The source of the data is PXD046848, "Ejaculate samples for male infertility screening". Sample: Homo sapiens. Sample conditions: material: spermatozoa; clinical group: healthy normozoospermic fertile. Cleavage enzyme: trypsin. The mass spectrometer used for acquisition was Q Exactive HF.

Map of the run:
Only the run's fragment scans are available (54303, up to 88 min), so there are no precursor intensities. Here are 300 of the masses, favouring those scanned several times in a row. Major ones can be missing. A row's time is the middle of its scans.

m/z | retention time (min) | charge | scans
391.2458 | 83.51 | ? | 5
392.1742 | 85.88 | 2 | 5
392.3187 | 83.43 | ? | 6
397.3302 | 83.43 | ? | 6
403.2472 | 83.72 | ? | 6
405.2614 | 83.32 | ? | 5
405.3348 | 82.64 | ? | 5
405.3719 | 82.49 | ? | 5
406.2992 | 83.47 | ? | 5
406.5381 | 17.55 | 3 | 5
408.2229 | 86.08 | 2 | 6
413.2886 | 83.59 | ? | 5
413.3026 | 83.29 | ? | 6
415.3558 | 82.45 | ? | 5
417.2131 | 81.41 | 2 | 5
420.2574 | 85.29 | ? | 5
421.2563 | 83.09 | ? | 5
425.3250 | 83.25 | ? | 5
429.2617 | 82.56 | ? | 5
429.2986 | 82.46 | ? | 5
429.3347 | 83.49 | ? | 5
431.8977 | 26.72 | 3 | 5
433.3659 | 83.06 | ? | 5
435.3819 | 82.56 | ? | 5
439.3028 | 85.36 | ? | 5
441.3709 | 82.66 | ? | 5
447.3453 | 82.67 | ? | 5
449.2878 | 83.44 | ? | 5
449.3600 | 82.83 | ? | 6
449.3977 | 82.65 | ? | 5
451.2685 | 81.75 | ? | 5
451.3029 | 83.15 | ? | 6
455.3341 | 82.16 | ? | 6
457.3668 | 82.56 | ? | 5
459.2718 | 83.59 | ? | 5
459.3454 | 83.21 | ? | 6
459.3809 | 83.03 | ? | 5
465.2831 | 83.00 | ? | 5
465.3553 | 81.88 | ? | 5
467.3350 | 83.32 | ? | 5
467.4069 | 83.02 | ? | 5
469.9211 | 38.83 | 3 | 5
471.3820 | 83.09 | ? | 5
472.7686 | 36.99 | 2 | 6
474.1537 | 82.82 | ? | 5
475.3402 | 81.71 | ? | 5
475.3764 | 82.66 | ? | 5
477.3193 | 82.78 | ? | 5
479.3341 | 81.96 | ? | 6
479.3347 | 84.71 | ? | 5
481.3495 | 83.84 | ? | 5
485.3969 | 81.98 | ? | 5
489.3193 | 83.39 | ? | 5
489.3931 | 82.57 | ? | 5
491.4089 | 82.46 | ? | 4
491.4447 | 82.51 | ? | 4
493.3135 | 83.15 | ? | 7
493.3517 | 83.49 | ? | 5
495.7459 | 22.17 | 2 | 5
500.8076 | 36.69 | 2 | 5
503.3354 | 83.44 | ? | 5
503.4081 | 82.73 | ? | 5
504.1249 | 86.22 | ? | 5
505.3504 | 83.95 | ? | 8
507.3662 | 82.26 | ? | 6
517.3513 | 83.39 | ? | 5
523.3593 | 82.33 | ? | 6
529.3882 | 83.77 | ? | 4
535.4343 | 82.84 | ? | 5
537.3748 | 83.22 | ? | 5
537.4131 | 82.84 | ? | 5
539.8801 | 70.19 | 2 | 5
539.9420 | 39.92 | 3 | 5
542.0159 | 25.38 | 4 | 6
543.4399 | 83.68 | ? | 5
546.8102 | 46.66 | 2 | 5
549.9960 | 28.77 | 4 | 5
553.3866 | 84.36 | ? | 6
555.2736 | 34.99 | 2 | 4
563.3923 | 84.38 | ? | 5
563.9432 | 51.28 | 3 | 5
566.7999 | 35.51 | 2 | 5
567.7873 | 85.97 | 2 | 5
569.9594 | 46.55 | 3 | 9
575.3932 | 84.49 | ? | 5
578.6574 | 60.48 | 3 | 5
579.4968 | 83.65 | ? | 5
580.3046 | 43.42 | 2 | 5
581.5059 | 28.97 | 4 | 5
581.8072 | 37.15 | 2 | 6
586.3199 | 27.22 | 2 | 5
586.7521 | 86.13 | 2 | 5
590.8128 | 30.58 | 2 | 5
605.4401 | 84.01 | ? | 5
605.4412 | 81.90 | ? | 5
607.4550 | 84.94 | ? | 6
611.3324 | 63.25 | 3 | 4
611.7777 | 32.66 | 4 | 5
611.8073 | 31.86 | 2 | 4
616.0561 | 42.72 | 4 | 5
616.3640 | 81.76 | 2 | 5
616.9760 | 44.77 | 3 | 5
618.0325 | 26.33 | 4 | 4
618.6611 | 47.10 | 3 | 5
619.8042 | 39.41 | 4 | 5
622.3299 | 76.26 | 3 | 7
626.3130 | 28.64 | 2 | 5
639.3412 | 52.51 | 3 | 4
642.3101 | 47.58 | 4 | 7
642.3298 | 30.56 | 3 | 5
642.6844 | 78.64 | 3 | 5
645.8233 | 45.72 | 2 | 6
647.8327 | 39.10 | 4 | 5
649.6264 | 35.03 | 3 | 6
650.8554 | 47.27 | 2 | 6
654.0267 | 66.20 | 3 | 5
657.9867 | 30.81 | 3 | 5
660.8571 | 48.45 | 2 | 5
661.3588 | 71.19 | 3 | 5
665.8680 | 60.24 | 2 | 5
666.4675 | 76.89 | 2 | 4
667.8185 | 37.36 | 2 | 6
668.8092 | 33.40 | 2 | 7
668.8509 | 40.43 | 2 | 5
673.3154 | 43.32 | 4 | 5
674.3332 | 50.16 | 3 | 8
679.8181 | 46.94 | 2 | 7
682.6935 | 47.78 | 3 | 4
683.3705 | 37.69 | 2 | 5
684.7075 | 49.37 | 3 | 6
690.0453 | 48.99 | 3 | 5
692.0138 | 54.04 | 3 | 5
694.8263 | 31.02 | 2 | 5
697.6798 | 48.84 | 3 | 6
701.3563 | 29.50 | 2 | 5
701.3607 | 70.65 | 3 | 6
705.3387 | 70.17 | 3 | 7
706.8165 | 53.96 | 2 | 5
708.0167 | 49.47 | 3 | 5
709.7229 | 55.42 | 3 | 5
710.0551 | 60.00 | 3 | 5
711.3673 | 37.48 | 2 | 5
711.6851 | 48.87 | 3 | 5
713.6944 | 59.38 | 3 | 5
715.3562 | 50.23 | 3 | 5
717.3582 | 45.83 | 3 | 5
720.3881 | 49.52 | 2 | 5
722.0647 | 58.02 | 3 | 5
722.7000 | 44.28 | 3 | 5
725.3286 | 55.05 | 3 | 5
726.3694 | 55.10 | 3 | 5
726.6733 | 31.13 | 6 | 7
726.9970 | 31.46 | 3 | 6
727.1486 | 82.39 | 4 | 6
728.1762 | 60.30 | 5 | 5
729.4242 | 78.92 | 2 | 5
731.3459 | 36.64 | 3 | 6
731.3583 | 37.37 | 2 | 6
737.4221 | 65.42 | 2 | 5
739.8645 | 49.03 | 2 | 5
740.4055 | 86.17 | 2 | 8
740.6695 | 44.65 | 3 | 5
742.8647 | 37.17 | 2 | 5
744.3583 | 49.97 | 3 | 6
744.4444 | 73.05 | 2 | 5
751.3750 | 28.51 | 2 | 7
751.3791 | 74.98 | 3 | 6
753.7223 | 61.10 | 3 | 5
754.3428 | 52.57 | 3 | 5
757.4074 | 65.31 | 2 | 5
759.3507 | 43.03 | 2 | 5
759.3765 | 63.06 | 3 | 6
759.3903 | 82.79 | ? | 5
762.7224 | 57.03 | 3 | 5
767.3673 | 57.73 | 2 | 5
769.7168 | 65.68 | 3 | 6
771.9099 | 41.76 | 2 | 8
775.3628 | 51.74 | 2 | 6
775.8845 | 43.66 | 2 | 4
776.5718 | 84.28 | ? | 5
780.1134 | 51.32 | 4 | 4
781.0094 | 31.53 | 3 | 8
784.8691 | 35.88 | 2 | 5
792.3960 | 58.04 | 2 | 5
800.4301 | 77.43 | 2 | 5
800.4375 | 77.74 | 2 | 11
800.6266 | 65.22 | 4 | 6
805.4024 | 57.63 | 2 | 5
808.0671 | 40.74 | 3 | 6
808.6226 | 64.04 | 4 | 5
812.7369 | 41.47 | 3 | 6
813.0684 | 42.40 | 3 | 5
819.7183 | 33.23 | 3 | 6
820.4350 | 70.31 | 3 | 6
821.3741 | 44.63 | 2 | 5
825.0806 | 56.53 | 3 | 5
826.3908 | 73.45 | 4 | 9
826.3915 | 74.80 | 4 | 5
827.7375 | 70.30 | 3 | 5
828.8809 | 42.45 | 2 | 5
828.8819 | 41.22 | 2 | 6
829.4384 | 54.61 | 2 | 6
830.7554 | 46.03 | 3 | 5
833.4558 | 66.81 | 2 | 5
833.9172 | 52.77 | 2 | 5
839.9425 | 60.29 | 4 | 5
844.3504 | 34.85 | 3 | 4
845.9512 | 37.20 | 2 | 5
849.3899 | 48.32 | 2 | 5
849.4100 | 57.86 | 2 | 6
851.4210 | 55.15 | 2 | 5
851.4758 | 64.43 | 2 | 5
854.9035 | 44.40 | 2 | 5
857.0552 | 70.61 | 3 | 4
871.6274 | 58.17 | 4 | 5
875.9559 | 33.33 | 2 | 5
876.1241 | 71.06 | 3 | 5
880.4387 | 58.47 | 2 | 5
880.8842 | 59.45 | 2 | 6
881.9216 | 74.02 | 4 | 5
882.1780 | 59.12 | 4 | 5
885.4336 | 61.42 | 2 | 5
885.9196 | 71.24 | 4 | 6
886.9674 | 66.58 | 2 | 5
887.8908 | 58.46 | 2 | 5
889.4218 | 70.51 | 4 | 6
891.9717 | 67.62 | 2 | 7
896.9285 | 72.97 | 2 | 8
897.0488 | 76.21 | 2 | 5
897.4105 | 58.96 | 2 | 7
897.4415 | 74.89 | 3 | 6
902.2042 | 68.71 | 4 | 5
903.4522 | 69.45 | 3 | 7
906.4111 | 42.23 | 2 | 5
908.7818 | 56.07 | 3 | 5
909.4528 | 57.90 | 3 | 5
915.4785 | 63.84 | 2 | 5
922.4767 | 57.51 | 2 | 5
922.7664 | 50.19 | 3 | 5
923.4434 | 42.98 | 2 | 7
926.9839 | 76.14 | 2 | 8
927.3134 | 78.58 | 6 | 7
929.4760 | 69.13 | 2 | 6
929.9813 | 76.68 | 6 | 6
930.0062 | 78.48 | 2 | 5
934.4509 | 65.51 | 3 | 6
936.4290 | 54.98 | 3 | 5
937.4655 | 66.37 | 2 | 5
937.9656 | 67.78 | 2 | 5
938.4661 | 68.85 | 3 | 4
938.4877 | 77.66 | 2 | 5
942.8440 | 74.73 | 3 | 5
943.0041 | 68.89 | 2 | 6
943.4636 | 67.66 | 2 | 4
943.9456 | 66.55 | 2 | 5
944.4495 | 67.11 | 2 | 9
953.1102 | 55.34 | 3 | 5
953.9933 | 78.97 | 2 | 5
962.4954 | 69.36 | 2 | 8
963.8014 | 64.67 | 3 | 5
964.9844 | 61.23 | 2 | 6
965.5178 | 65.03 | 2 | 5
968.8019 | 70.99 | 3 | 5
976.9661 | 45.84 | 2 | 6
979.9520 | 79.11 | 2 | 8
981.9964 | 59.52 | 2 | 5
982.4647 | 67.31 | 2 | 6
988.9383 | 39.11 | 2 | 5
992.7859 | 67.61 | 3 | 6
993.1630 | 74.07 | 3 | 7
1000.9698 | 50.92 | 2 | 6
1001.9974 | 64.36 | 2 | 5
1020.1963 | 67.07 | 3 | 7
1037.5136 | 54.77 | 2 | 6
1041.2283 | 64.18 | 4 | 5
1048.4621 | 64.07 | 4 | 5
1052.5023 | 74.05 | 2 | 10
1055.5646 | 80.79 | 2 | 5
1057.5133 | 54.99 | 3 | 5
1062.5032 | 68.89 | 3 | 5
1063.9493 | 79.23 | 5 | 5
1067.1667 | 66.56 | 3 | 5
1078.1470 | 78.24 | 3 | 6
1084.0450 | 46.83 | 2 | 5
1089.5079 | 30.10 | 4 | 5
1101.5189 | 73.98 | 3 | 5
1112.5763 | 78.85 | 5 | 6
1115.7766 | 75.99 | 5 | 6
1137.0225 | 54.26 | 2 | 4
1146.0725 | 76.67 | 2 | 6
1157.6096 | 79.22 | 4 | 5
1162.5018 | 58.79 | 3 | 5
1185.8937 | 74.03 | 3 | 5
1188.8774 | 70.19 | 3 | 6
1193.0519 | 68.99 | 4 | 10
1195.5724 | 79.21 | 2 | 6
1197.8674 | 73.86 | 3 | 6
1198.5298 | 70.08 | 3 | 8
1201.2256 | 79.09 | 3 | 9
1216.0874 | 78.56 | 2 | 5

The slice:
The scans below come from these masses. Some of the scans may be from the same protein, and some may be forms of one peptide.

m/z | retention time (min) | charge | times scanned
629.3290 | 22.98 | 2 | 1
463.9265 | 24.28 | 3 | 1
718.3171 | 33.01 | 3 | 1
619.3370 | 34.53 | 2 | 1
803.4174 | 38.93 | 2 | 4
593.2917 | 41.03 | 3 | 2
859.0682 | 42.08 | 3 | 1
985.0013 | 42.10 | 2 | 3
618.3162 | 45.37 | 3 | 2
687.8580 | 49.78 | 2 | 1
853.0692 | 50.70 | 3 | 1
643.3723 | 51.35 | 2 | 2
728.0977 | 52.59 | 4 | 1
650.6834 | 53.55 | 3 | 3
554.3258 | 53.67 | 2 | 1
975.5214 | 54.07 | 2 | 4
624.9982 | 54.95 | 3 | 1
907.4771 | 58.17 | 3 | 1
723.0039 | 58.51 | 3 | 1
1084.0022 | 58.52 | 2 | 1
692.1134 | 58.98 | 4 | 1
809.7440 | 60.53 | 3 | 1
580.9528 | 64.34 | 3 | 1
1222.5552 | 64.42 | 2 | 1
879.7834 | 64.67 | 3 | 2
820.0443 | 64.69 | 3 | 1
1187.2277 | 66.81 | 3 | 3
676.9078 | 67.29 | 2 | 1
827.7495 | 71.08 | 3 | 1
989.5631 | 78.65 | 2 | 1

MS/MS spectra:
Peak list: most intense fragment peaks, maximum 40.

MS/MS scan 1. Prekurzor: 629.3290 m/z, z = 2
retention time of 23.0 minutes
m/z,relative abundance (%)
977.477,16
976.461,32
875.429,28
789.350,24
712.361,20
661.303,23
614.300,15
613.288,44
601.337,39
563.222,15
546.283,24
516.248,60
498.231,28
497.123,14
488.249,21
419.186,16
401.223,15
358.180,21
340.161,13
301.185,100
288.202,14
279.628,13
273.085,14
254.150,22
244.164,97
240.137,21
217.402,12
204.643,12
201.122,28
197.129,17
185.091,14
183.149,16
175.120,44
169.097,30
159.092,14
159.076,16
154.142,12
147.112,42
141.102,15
Sequence: APITYVPPEDR
Reliability: 99%
Marked peaks: {"141.102": "a2", "169.097": "b2", "175.120": "y1", "419.186": "y3", "498.231": "y4-18", "516.248": "y4", "546.283": "b5", "613.288": "y5", "712.361": "y6", "875.429": "y7", "976.461": "y8"}

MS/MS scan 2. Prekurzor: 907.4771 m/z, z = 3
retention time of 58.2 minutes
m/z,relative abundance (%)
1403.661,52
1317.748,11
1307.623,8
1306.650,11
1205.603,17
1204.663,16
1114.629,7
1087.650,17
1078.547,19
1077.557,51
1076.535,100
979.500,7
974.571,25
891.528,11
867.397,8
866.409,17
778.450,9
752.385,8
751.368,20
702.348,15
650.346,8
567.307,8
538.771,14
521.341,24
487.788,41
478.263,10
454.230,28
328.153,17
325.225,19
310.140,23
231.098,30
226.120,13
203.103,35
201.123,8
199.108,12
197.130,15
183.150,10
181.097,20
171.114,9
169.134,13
Sequence: TEPVKPVPQLDLPTEPLDC[+57.0215]LTTTR
Reliability: 90%
Marked peaks: {"169.134": "int(PV-28)", "171.114": "int(PT-28)", "181.097": "int(PT-18)", "197.130": "int(PV)", "199.108": "int(PT)", "203.103": "a2", "226.120": "int(PQ)", "231.098": "b2", "310.140": "b3-18", "325.225": "int(PVK)", "328.153": "b3", "454.230": "int(PQLD)", "478.263": "y4", "538.771": "y9(2+)", "702.348": "y12(2+)", "751.368": "y6", "866.409": "y7", "979.500": "y8", "1076.535": "y9", "1204.663": "b11", "1205.603": "y10", "1306.650": "y11", "1317.748": "b12", "1403.661": "y12"}

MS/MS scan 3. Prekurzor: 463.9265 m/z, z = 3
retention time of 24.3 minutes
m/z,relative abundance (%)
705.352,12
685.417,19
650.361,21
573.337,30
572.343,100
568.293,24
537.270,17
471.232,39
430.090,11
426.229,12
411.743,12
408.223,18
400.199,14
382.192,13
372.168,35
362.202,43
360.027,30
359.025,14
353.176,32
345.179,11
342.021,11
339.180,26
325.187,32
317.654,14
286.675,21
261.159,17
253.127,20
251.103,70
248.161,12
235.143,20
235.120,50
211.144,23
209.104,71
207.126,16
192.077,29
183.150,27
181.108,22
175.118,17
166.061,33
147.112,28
Sequence: AHYVPHLPINTK
Reliability: 99%
Marked peaks: {"147.112": "y1", "181.108": "a2", "183.150": "int(LP-28)", "207.126": "int(PH-28)", "209.104": "b2", "211.144": "int(LP)", "235.120": "int(PH)", "248.161": "y2", "286.675": "y5(2+)", "325.187": "int(PIN)", "345.179": "y3-17", "353.176": "b6(2+)", "362.202": "y3", "372.168": "b3", "400.199": "int(HYV)", "411.743": "y7(2+)", "471.232": "b4", "568.293": "b5", "572.343": "y5", "685.417": "y6", "705.352": "b6"}

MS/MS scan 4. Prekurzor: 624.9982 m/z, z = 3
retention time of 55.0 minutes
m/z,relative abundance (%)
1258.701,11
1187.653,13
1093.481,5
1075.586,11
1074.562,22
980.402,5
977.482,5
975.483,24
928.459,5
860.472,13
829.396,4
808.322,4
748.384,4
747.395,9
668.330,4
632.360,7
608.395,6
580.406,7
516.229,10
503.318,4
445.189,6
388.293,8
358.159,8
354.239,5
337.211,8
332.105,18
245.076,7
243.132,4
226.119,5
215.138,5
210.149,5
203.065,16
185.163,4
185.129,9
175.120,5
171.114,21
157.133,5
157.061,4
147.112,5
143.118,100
Sequence: GLSDELALVDLDEDKLK
Reliability: 99%
Marked peaks: {"143.118": "a2", "147.112": "y1", "157.133": "int(LA-28)", "171.114": "b2", "185.129": "int(LA)", "203.065": "int(SD)", "215.138": "int(EL-28)", "243.132": "int(EL)", "245.076": "int(DE)", "358.159": "int(DEL)", "388.293": "y3", "445.189": "int(LSDE)", "503.318": "y4", "632.360": "y5", "668.330": "b7-18", "747.395": "y6", "860.472": "y7", "975.483": "y8", "1074.562": "y9", "1187.653": "y10", "1258.701": "y11"}

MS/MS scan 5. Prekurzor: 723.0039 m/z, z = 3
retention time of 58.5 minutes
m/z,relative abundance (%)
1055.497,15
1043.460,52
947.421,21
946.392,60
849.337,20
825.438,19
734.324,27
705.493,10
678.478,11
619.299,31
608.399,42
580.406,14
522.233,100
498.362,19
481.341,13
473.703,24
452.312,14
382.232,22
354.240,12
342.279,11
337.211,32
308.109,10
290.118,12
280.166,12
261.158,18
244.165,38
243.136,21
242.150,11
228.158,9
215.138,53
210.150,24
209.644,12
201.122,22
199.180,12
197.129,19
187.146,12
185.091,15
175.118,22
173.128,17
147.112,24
Sequence: LSPSIFFC[+57.0215]ATPPDDGNLC[+57.0215]R
Reliability: 90%
Marked peaks: {"173.128": "a2", "175.118": "y1", "185.091": "int(SP)", "201.122": "b2", "261.158": "int(IF)", "280.166": "b3-18", "473.703": "y8(2+)", "522.233": "y9(2+)", "619.299": "y5", "734.324": "y6", "849.337": "y7", "946.392": "y8", "1043.460": "y9"}

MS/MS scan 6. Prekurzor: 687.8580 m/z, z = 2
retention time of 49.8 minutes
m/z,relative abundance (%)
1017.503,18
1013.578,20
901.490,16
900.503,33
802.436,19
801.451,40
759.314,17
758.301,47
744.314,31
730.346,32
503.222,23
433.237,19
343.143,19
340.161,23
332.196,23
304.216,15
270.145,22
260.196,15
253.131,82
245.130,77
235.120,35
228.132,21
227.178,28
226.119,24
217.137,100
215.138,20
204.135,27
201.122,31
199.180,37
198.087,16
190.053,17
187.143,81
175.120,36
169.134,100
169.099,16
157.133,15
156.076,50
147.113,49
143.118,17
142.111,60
Sequence: LMISSIVQYSPH
Reliability: 99%
Marked peaks: {"156.076": "y1", "217.137": "a2", "235.120": "y2-18", "245.130": "b2", "253.131": "y2", "340.161": "y3", "503.222": "y4", "730.346": "y6", "1017.503": "y9"}

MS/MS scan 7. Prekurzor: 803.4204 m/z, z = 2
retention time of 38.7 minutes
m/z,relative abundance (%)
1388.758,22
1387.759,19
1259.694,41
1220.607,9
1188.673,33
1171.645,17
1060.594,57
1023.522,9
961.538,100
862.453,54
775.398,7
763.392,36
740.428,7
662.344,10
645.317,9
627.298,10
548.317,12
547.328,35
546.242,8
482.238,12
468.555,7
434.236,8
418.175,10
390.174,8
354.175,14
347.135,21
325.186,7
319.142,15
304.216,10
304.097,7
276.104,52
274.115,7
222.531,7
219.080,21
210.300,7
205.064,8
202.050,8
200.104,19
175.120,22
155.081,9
Sequence: AM[+15.9949]GAAQVVVTDLSATR
Reliability: 99%
Marked peaks: {"155.081": "b2-64", "175.120": "y1", "200.104": "int(AQ)", "205.064": "int(M[+15.9949]G)", "219.080": "b2", "276.104": "b3", "319.142": "a4", "347.135": "b4", "354.175": "b5-64", "418.175": "b5", "434.236": "y4", "482.238": "b6-64", "546.242": "b6", "547.328": "y5", "627.298": "b7-18", "645.317": "y6-17", "662.344": "y6", "763.392": "y7", "862.453": "y8", "961.538": "y9", "1060.594": "y10", "1171.645": "y11-17", "1188.673": "y11", "1259.694": "y12", "1387.759": "y14", "1388.758": "y14 13C"}

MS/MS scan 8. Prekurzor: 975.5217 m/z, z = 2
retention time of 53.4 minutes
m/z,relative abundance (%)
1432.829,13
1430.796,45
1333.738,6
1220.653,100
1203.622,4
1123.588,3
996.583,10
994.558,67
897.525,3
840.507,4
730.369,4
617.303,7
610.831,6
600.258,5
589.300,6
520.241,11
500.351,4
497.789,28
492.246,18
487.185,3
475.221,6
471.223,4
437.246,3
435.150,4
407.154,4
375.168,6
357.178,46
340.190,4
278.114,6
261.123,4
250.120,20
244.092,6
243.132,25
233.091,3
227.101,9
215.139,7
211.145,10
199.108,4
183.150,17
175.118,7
Sequence: LENYPIPEPGPNEVLLR
Reliability: 99%
Marked peaks: {"175.118": "y1", "183.150": "int(PI-28)", "199.108": "int(PE-28)", "211.145": "int(PI)", "215.139": "a2", "227.101": "int(PE)", "243.132": "b2", "244.092": "int(EN)", "250.120": "int(NY-28)", "261.123": "int(YP)", "278.114": "int(NY)", "357.178": "b3", "375.168": "int(NYP)", "407.154": "int(ENY)", "492.246": "a4", "497.789": "y9(2+)", "500.351": "y4", "520.241": "b4", "589.300": "a5", "600.258": "b5-17", "610.831": "y11(2+)", "617.303": "b5", "730.369": "b6", "840.507": "y7", "897.525": "y8", "994.558": "y9", "1203.622": "y11-17", "1220.653": "y11", "1333.738": "y12", "1430.796": "y13"}

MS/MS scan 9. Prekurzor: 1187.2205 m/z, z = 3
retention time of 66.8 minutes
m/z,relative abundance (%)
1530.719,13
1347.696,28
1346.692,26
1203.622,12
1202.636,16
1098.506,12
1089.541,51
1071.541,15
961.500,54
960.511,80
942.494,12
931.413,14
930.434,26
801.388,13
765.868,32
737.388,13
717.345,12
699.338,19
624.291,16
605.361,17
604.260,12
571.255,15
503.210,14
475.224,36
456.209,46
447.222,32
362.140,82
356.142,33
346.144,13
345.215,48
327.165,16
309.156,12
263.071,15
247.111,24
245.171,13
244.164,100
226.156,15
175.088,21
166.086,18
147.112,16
Sequence: unidentified

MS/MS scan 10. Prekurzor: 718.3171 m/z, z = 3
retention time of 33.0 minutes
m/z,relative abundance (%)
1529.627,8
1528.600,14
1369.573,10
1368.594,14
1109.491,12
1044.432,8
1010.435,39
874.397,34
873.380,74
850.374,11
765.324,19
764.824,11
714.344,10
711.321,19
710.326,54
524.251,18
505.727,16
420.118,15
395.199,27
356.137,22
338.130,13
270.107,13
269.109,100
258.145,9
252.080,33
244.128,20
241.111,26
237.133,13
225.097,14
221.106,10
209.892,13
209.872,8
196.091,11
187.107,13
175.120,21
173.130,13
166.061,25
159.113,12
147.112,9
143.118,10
Sequence: MHSVGIC[+57.0215]GSDVHYWEYGR
Reliability: 99%
Marked peaks: {"159.113": "int(SV-28)", "175.120": "y1", "187.107": "int(SV)", "225.097": "int(HS)", "237.133": "int(VH)", "241.111": "a2", "244.128": "int(SVG)", "269.109": "b2", "338.130": "b3-18", "356.137": "b3", "395.199": "y3", "420.118": "int(C[+57.0215]GSD)", "505.727": "y7(2+)", "524.251": "y4", "710.326": "y5", "764.824": "y12(2+)", "765.324": "y12(2+) 13C", "873.380": "y6", "1010.435": "y7", "1044.432": "b10", "1368.594": "y11", "1528.600": "y12"}

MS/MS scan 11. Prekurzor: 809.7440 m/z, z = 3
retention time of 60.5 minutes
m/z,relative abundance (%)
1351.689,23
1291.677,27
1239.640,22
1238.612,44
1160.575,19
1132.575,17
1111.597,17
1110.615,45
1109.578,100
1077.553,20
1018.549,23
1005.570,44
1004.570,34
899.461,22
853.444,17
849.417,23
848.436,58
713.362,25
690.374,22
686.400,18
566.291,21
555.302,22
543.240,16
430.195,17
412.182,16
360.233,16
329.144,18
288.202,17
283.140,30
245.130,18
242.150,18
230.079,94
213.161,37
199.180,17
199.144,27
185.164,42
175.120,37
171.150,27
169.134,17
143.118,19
Sequence: DNVTFEEGALIEPLSVGIHAC[+57.0215]R
Reliability: 90%
Marked peaks: {"175.120": "y1", "230.079": "b2", "242.150": "int(GAL)", "329.144": "b3", "412.182": "b4-18", "430.195": "b4", "543.240": "y4", "555.302": "y10(2+)", "713.362": "y6", "899.461": "y8", "1109.578": "y10", "1238.612": "y11", "1351.689": "y12"}

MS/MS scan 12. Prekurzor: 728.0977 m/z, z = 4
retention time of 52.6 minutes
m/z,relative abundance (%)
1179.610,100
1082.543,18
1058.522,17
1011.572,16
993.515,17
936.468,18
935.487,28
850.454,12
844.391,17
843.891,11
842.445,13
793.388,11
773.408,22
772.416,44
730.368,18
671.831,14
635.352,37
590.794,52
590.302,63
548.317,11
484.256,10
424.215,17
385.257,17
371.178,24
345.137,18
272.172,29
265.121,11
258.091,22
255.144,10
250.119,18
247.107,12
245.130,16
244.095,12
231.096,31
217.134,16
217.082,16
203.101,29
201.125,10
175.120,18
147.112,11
Sequence: TEKPC[+57.0215]LLSEYTENYPFYHSYLPR via the M+2 peak
Reliability: 90%
Competing matches: TEKPC[+57.0215]LLSEYTEN[+0.9840]YPFYHSYLPR via the M+1 peak, 10%
Marked peaks, taking the likeliest candidate: {"175.120": "y1", "201.125": "int(LS)", "203.101": "a2", "217.082": "int(SE)", "217.134": "int(PF-28)", "231.096": "b2", "244.095": "int(EN)", "245.130": "int(PF)", "255.144": "y2-17", "258.091": "int(PC[+57.0215])", "272.172": "y2", "371.178": "int(PC[+57.0215]L)", "385.257": "y3", "484.256": "int(PC[+57.0215]LL)", "548.317": "y4", "590.302": "y9(2+)", "635.352": "y5", "671.831": "y10(2+)", "772.416": "y6", "793.388": "y12(2+)", "842.445": "b7", "843.891": "y13(2+)", "844.391": "y13(2+) 13C", "935.487": "y7", "1058.522": "b9", "1082.543": "y8", "1179.610": "y9"}

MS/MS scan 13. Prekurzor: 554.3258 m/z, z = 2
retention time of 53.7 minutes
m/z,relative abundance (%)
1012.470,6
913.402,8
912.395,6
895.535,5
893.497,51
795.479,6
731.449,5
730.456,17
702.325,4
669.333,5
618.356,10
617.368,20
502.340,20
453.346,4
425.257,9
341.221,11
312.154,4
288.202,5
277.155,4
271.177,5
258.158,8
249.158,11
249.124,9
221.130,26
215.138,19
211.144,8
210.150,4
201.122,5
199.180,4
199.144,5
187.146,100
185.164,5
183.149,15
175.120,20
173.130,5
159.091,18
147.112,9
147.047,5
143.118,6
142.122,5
Sequence: TIYLN[+0.9840]TLLR
Reliability: 99%
Marked peaks: {"175.120": "y1", "187.146": "a2", "215.138": "b2", "271.177": "y2-17", "277.155": "int(IY)", "288.202": "y2", "502.340": "y4", "617.368": "y5", "730.456": "y6", "893.497": "y7"}

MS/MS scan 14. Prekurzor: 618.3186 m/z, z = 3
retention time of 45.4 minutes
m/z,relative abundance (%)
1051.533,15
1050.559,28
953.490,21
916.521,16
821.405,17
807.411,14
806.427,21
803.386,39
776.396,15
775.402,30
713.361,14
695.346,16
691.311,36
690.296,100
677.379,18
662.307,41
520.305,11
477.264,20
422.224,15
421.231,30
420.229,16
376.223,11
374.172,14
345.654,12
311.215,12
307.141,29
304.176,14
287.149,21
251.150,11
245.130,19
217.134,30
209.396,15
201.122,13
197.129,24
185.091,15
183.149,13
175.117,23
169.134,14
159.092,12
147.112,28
Sequence: FRPC[+57.0215]EIPFESLTTQK
Reliability: 90%
Marked peaks: {"147.112": "y1", "201.122": "b3(2+)", "217.134": "int(PF-28)", "245.130": "int(PF)", "287.149": "b2-17", "304.176": "b2", "345.654": "b5(2+)", "374.172": "int(PFE)", "376.223": "y3", "477.264": "y4", "662.307": "a5", "677.379": "y6", "690.296": "b5", "803.386": "b6", "806.427": "y7", "953.490": "y8", "1050.559": "y9"}

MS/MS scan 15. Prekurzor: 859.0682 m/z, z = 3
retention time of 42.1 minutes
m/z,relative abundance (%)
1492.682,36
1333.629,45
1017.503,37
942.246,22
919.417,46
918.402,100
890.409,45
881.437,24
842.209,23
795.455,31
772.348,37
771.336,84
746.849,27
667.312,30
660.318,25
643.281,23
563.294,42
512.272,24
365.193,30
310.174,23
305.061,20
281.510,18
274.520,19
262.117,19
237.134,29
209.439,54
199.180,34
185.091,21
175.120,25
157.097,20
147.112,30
Sequence: VHQYDQFVPSEENM[+15.9949]DLLTTYK via the M+2 peak
Reliability: 80%
Competing matches: VHQYDQFVPSEEN[+0.9840]M[+15.9949]DLLTTYK via the M+1 peak, 5%
Marked peaks, taking the likeliest candidate: {"147.112": "y1", "237.134": "b2", "310.174": "y2", "365.193": "b3", "512.272": "y4", "643.281": "b5", "771.336": "b6", "890.409": "a7", "918.402": "b7"}

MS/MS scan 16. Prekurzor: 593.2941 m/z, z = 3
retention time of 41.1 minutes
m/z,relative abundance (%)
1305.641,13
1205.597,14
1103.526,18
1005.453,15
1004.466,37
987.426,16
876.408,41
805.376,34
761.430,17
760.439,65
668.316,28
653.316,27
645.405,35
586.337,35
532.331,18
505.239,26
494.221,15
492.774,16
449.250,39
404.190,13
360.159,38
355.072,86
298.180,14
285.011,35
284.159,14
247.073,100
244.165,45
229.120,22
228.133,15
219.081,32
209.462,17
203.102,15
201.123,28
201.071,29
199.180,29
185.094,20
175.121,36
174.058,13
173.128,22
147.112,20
Sequence: MDLLTTVQAHYTC[+57.0215]PK
Reliability: 99%
Marked peaks: {"147.112": "y1", "173.128": "int(TV-28)", "185.094": "int(TT-18)", "201.123": "int(TV)", "203.102": "int(TT)", "219.081": "a2", "228.133": "int(VQ)", "229.120": "int(DL)", "244.165": "y2", "247.073": "b2", "360.159": "b3", "404.190": "y3", "494.221": "y8-17(2+)", "505.239": "y4", "653.316": "y11(2+)", "668.316": "y5", "805.376": "y6", "876.408": "y7", "987.426": "y8-17", "1004.466": "y8", "1103.526": "y9", "1305.641": "y11"}

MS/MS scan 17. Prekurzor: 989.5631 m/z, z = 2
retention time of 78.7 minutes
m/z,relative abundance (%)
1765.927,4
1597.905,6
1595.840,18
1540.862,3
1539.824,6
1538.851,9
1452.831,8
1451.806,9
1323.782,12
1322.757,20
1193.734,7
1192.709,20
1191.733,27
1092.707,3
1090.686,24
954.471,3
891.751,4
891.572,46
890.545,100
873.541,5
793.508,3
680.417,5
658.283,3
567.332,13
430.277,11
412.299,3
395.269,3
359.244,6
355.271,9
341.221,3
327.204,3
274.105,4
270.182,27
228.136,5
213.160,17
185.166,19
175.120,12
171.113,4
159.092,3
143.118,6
Sequence: LVGLGSEMTTVPLLHAAIR
Reliability: 99%
Marked peaks: {"143.118": "int(GL-28)", "171.113": "int(GL)", "175.120": "y1", "185.166": "a2", "213.160": "b2", "228.136": "int(GLG)", "270.182": "b3", "274.105": "int(GSE)", "327.204": "int(VGLG)", "359.244": "y3", "430.277": "y4", "567.332": "y5", "680.417": "y6", "793.508": "y7", "873.541": "y8-17", "890.545": "y8", "1090.686": "y10", "1191.733": "y11", "1322.757": "y12", "1451.806": "y13", "1538.851": "y14", "1595.840": "y15"}

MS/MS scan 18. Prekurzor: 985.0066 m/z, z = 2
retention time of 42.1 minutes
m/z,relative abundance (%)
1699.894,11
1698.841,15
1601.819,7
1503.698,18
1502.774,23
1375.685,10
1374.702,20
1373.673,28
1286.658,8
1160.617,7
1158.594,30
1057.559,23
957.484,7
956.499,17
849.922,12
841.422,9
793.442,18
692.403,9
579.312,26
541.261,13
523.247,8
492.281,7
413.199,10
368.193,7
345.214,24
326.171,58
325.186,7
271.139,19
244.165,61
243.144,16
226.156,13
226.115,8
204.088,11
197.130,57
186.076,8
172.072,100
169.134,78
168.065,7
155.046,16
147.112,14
Sequence: GNVPVESQTTYTISFTPK
Reliability: 90%
Marked peaks: {"147.112": "y1", "155.046": "b2-17", "169.134": "int(VP-28)", "172.072": "b2", "197.130": "int(VP)", "226.156": "y2-18", "243.144": "a3", "244.165": "y2", "271.139": "b3", "326.171": "int(PVE)", "345.214": "y3", "368.193": "b4", "413.199": "int(PVES)", "492.281": "y4", "541.261": "int(PVESQ)", "579.312": "y5", "692.403": "y6", "793.442": "y7", "841.422": "y15-17(2+)", "849.922": "y15(2+)", "956.499": "y8", "1057.559": "y9", "1158.594": "y10", "1286.658": "y11", "1373.673": "y12", "1601.819": "y14", "1698.841": "y15"}

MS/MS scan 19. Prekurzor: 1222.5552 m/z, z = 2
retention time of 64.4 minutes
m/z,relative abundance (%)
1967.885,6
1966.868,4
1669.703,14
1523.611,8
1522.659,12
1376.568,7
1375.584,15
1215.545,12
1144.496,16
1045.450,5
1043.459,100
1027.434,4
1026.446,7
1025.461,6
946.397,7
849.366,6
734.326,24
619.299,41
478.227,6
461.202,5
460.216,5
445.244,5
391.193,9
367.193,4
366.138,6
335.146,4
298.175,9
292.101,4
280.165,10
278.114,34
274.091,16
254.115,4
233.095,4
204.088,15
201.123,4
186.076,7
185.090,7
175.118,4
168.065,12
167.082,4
Against scan 5, the neutral mass is about 277.11 Da heavier. The peaks in common include that scan's y1, y5, y6, y8 and y9. Shifted by that mass: that scan's b2 to 478.227 (b4 here).
Sequence: YNLSPSIFFC[+57.0215]ATPPDDGNLC[+57.0215]R
Reliability: 99%
Marked peaks: {"167.082": "int(SP-18)", "175.118": "y1", "185.090": "int(SP)", "201.123": "int(LS)", "278.114": "b2", "280.165": "int(LSP-18)", "298.175": "int(LSP)", "335.146": "y2", "391.193": "b3", "445.244": "int(PSIF)", "460.216": "b4-18", "461.202": "b4-17", "478.227": "b4", "619.299": "y5", "734.326": "y6", "849.366": "y7", "946.397": "y8", "1025.461": "y9-18", "1026.446": "y9-17", "1043.459": "y9", "1144.496": "y10", "1215.545": "y11", "1375.584": "y12", "1522.659": "y13", "1669.703": "y14", "1966.868": "y17", "1967.885": "y17 13C"}

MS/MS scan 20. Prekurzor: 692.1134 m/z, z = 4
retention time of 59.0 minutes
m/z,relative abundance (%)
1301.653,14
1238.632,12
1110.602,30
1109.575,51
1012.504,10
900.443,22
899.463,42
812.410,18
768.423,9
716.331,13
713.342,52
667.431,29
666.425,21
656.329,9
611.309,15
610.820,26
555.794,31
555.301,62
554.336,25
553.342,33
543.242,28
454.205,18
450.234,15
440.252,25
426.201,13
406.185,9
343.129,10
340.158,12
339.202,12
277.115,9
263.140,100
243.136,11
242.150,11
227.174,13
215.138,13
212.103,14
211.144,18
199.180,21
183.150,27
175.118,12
Relative to scan 11, this peptide measures about 338.21 Da heavier. The peaks in common include that scan's y1, y4, y8, y10, y10(2+) and y11. Moved by the same mass: that scan's b4 to 768.423 (b7 here).
Sequence: KLPDNVTFEEGALIEPLSVGIHAC[+57.0215]R
Reliability: 90%
Marked peaks: {"175.118": "y1", "183.150": "int(LP-28)", "199.180": "int(LI-28)", "211.144": "int(LP)", "227.174": "int(LI)", "242.150": "int(GAL)", "277.115": "int(FE)", "406.185": "y3", "450.234": "y8(2+)", "543.242": "y4", "555.301": "y10(2+)", "610.820": "y11-18(2+)", "611.309": "y11-17(2+)", "656.329": "y5", "713.342": "y6", "768.423": "b7", "812.410": "y7", "899.463": "y8", "1109.575": "y10", "1238.632": "y11", "1301.653": "b12"}

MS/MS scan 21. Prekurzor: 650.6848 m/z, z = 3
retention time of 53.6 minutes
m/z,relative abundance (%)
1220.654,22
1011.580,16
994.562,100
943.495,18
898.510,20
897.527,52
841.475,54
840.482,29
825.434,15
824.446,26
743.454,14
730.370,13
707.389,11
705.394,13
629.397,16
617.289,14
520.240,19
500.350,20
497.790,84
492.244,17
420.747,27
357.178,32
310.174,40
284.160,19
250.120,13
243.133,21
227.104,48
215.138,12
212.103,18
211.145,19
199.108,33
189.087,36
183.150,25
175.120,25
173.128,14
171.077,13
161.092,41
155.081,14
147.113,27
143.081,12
Same neutral mass as scan 8, at another charge and at about the same time. Shared peaks include scan 8's b5, b6, y1, y4, y8, y9, y9(2+) and y11.
Sequence: LENYPIPEPGPNEVLLR
Reliability: 99%
Marked peaks: {"155.081": "int(PG)", "175.120": "y1", "183.150": "int(PI-28)", "211.145": "int(PI)", "212.103": "int(PN)", "215.138": "a2", "243.133": "b2", "357.178": "b3", "420.747": "y7(2+)", "492.244": "a4", "497.790": "y9(2+)", "500.350": "y4", "520.240": "b4", "617.289": "b5", "629.397": "y5", "707.389": "y13-17(2+)", "730.370": "b6", "743.454": "y6", "840.482": "y7", "897.527": "y8", "994.562": "y9", "1220.654": "y11"}

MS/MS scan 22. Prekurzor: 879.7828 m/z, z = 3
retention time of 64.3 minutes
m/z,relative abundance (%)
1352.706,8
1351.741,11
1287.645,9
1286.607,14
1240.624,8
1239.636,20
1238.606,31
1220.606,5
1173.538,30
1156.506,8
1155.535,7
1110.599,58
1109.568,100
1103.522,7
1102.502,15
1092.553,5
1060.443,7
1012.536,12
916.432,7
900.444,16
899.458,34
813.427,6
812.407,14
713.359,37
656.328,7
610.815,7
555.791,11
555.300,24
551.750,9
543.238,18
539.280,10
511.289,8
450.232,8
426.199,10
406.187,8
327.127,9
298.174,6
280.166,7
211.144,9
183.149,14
Relative to scan 20, this peptide measures about 128.10 Da lighter. Recurring here: scan 20's y4, y5, y6, y7, y8, y8(2+), y10 and y10(2+). Shifted by that mass: scan 20's b12 to 1173.538 (b11 here).
Sequence: LPDNVTFEEGALIEPLSVGIHAC[+57.0215]R
Reliability: 98%
Marked peaks: {"183.149": "a2", "211.144": "b2", "298.174": "a3", "327.127": "int(PDN)", "406.187": "y3", "426.199": "int(PDNV)", "450.232": "y8(2+)", "511.289": "a5", "539.280": "b5", "543.238": "y4", "555.300": "y10(2+)", "610.815": "y11-18(2+)", "656.328": "y5", "713.359": "y6", "812.407": "y7", "899.458": "y8", "916.432": "b8", "1012.536": "y9", "1092.553": "y10-17", "1102.502": "b10", "1109.568": "y10", "1155.535": "b11-18", "1156.506": "b11-17", "1173.538": "b11", "1220.606": "y11-18", "1286.607": "b12", "1351.741": "y12"}

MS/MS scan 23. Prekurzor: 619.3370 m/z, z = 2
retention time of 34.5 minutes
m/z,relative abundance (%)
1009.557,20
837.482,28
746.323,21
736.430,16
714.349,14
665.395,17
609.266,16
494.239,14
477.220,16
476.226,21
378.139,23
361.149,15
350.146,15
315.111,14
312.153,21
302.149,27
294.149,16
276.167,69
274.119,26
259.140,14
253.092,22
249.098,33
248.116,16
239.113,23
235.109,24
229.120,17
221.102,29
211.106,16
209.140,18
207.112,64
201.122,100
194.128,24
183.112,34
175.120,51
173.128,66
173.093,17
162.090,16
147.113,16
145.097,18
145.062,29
Sequence: EVTATAYEIIK
Reliability: 99%
Marked peaks: {"147.113": "y1", "201.122": "a2", "211.106": "b2-18", "229.120": "b2", "312.153": "b3-18", "665.395": "y5", "736.430": "y6", "837.482": "y7", "1009.557": "y9"}

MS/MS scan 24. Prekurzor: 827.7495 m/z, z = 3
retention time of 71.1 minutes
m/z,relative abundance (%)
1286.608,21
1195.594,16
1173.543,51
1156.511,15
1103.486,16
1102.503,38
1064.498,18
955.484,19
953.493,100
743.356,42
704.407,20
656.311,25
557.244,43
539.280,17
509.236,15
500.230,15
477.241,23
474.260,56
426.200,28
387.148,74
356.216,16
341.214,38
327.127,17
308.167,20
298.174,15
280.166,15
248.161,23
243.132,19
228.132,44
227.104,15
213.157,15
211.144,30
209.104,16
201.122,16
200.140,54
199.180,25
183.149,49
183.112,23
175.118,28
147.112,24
Relative to scan 22, this peptide measures about 156.10 Da lighter. The peaks in common include that scan's b2, b5, b10, b11 and b12. Moved by the same mass, divided by the ion's charge: that scan's y4 to 387.148 (y3 here), y5 to 500.230 (y4 here), y7 to 656.311 (y6 here), y8 to 743.356 (y7 here), y10(2+) to 477.241 (y9(2+) here).
Sequence: LPDNVTFEEGALIEPLSVGIHAC[+57.0215]
Reliability: 99%
Marked peaks: {"183.112": "int(VT-18)", "183.149": "a2", "201.122": "int(VT)", "209.104": "int(HA)", "211.144": "b2", "227.104": "int(EP)", "243.132": "int(IE)", "298.174": "a3", "327.127": "int(PDN)", "356.216": "int(LIE)", "387.148": "y3", "426.200": "int(PDNV)", "477.241": "y9(2+)", "500.230": "y4", "539.280": "b5", "557.244": "y5", "656.311": "y6", "743.356": "y7", "953.493": "y9", "1102.503": "b10", "1156.511": "b11-17", "1173.543": "b11", "1195.594": "y11", "1286.608": "b12"}

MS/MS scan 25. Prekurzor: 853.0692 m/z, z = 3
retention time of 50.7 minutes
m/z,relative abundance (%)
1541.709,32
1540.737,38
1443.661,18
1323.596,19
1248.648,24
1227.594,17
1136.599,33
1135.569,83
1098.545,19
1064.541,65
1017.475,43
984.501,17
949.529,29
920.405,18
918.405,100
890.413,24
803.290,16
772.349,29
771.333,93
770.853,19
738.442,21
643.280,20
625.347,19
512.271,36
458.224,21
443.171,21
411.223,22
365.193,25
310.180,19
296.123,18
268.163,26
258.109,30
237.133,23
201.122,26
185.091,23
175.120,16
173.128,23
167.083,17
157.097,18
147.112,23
Sequence: VHQYDQFVPSEENMDLLTTYK
Reliability: 99%
Marked peaks: {"147.112": "y1", "157.097": "int(PS-28)", "167.083": "int(PS-18)", "185.091": "int(PS)", "237.133": "b2", "310.180": "y2", "365.193": "b3", "411.223": "y3", "512.271": "y4", "625.347": "y5", "643.280": "b5", "738.442": "y6", "770.853": "y13(2+)", "771.333": "b6", "890.413": "a7", "918.405": "b7", "984.501": "y8", "1017.475": "b8", "1098.545": "y9", "1227.594": "y10", "1443.661": "y12"}

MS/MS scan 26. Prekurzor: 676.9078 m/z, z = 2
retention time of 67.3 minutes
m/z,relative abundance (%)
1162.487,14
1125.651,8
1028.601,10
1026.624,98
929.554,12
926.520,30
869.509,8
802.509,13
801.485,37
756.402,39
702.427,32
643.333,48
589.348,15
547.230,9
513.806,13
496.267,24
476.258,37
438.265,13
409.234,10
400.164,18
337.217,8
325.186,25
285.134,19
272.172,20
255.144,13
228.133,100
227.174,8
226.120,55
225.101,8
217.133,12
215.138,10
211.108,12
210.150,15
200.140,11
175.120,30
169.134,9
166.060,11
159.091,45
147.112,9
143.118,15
Sequence: LNVPQVLLPFGR
Reliability: 99%
Marked peaks: {"175.120": "y1", "200.140": "a2", "211.108": "b2-17", "226.120": "int(PQ)", "227.174": "int(LL)", "228.133": "b2", "325.186": "int(VPQ)", "476.258": "y4", "513.806": "y9(2+)", "589.348": "y5", "702.427": "y6", "801.485": "y7", "929.554": "y8", "1026.624": "y9"}
Probable co-eluting peptide: FHDFLGDSWGILFSHPR, 3+, precursor 677.67. Ions: y2 272.172, b2 285.134, b4 547.230, y5 643.333, y8 926.520, b10 1162.487

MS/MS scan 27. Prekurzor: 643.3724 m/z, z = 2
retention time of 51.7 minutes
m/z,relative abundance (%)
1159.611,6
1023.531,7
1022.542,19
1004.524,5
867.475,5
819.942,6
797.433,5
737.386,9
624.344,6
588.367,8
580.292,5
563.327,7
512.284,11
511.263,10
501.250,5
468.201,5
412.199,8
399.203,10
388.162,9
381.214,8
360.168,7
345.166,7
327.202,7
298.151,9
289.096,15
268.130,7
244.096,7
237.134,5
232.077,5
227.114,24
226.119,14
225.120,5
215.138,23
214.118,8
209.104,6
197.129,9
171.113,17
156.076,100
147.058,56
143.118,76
Sequence: EIGADLVLQISK
Reliability: 60%
Marked peaks: {"215.138": "a2", "225.120": "b2-18", "468.201": "b5-18", "588.367": "y5"}

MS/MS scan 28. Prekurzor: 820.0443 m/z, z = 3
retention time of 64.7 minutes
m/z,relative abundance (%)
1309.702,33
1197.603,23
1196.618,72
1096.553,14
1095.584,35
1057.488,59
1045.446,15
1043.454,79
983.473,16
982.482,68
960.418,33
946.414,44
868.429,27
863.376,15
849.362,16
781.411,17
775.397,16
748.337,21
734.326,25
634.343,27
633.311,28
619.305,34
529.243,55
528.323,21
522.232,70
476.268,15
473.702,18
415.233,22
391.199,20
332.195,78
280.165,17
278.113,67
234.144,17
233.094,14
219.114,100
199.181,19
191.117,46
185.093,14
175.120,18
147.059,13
Sequence: no confident match

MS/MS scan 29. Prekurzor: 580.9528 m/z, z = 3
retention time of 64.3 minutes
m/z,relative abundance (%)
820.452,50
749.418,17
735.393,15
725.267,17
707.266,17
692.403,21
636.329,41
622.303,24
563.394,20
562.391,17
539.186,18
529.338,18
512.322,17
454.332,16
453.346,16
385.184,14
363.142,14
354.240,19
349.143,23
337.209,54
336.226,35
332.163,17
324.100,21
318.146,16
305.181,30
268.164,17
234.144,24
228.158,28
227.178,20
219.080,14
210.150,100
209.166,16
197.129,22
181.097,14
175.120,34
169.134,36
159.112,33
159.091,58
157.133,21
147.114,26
Sequence: YC[+57.0215]NTWPVAISMLASK
Reliability: 99%
Marked peaks: {"147.114": "y1", "159.091": "imm W", "234.144": "y2", "268.164": "int(PVA)", "305.181": "y3", "324.100": "b2", "332.163": "int(ISM)", "385.184": "int(TWP)", "539.186": "b4", "636.329": "y6", "707.266": "b5-18", "725.267": "b5", "749.418": "y7", "820.452": "y8"}

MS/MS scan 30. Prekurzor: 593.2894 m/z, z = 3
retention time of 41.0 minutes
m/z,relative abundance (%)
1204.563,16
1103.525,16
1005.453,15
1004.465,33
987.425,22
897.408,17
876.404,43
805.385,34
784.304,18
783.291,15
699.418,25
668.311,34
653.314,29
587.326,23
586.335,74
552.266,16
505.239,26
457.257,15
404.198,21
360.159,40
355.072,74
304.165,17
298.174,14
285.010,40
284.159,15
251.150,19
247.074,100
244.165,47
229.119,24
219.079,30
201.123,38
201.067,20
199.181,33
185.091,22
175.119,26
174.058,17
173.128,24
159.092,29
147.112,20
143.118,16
Same precursor as scan 16 and at about the same time. The peaks in common include that scan's y2, y3, y4, y5, y7, y8, y9 and y11(2+).
Sequence: MDLLTTVQAHYTC[+57.0215]PK
Reliability: 99%
Marked peaks: {"147.112": "y1", "173.128": "int(TV-28)", "201.123": "int(TV)", "219.079": "a2", "229.119": "int(DL)", "244.165": "y2", "247.074": "b2", "360.159": "b3", "404.198": "y3", "505.239": "y4", "552.266": "y9(2+)", "653.314": "y11(2+)", "668.311": "y5", "876.404": "y7", "987.425": "y8-17", "1004.465": "y8", "1103.525": "y9", "1204.563": "y10"}

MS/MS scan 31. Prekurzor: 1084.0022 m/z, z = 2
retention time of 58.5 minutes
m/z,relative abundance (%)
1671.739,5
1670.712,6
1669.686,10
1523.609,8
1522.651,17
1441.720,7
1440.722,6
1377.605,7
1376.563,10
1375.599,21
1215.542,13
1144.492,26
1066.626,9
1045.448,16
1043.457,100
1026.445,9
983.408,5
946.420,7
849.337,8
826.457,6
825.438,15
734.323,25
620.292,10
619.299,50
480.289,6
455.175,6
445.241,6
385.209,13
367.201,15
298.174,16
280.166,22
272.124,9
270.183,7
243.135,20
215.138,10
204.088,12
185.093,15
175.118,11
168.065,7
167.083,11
Same neutral mass as scan 5, at another charge and at about the same time. Recurring here: scan 5's y1, y5, y6, y7 and y9.
Sequence: LSPSIFFC[+57.0215]ATPPDDGNLC[+57.0215]R
Reliability: 99%
Marked peaks: {"167.083": "int(SP-18)", "175.118": "y1", "185.093": "int(SP)", "270.183": "a3", "272.124": "int(SPS)", "280.166": "b3-18", "298.174": "b3", "367.201": "b4-18", "385.209": "b4", "445.241": "int(PSIF)", "455.175": "int(FFC[+57.0215])", "480.289": "b5-18", "619.299": "y5", "734.323": "y6", "849.337": "y7", "946.420": "y8", "1026.445": "y9-17", "1043.457": "y9", "1144.492": "y10", "1215.542": "y11", "1375.599": "y12", "1522.651": "y13", "1669.686": "y14"}

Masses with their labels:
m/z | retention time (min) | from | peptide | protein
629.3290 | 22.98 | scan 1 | APITYVPPEDR | SAXO1
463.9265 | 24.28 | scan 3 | AHYVPHLPINTK | SAXO1
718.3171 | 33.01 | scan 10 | MHSVGIC[+57.0215]GSDVHYWEYGR | SORD
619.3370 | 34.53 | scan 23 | EVTATAYEIIK | LDHAL6B
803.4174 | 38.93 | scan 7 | AM[+15.9949]GAAQVVVTDLSATR | SORD
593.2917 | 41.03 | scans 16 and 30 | MDLLTTVQAHYTC[+57.0215]PK | SAXO1
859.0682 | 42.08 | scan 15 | VHQYDQFVPSEENM[+15.9949]DLLTTYK via the M+2 peak (uncertain) | SAXO1
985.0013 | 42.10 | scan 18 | GNVPVESQTTYTISFTPK | SAXO1
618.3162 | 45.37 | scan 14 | FRPC[+57.0215]EIPFESLTTQK | SAXO1
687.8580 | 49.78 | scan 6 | LMISSIVQYSPH | LDHAL6B
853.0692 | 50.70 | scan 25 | VHQYDQFVPSEENMDLLTTYK | SAXO1
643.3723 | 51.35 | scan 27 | EIGADLVLQISK (uncertain) | SORD, if the peptide is right
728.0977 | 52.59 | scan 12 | TEKPC[+57.0215]LLSEYTENYPFYHSYLPR via the M+2 peak | SAXO1
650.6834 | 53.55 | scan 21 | LENYPIPEPGPNEVLLR | SORD
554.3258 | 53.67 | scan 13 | TIYLN[+0.9840]TLLR | CTSF
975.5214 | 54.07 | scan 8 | LENYPIPEPGPNEVLLR | SORD
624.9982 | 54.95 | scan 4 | GLSDELALVDLDEDKLK | LDHAL6B
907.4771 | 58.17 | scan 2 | TEPVKPVPQLDLPTEPLDC[+57.0215]LTTTR | SAXO1
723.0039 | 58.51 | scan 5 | LSPSIFFC[+57.0215]ATPPDDGNLC[+57.0215]R | SORD
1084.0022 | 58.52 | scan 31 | LSPSIFFC[+57.0215]ATPPDDGNLC[+57.0215]R | SORD
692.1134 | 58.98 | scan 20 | KLPDNVTFEEGALIEPLSVGIHAC[+57.0215]R | SORD
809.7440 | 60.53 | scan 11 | DNVTFEEGALIEPLSVGIHAC[+57.0215]R | SORD
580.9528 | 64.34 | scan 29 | YC[+57.0215]NTWPVAISMLASK | SORD
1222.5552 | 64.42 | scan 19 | YNLSPSIFFC[+57.0215]ATPPDDGNLC[+57.0215]R | SORD
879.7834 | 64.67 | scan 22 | LPDNVTFEEGALIEPLSVGIHAC[+57.0215]R | SORD
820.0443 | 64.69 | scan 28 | unknown | -
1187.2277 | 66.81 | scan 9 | unknown | -
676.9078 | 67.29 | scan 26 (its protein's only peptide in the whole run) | LNVPQVLLPFGR | NUP210L (rests on one peptide)
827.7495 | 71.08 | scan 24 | LPDNVTFEEGALIEPLSVGIHAC[+57.0215] | SORD
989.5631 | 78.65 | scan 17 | LVGLGSEMTTVPLLHAAIR | SORD

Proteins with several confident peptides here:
- Scans 1, 2, 3, 12, 14, 15, 16, 18, 25 and 30: 8 peptides of Stabilizer of axonemal microtubules 1 (SAXO1, Q8IYX7). These scans cover residues 28-50, 86-106, 227-241, 290-315, 352-387 and 398-415 of its 474 residues.
- Scans 4, 6 and 23: 3 peptides of L-lactate dehydrogenase A-like 6B (LDHAL6B, Q9BYZ2). These scans cover residues 92-108, 168-179 and 282-292 of its 381 residues.
- Scans 5, 7, 8, 10, 11, 17, 19, 20, 21, 22, 24, 29 and 31: 11 peptides of Sorbitol dehydrogenase (SORD, Q00796). These scans cover residues 22-56, 111-131, 142-166, 194-209, 272-290 and 300-314 of its 357 residues. Scan 27 may belong here too.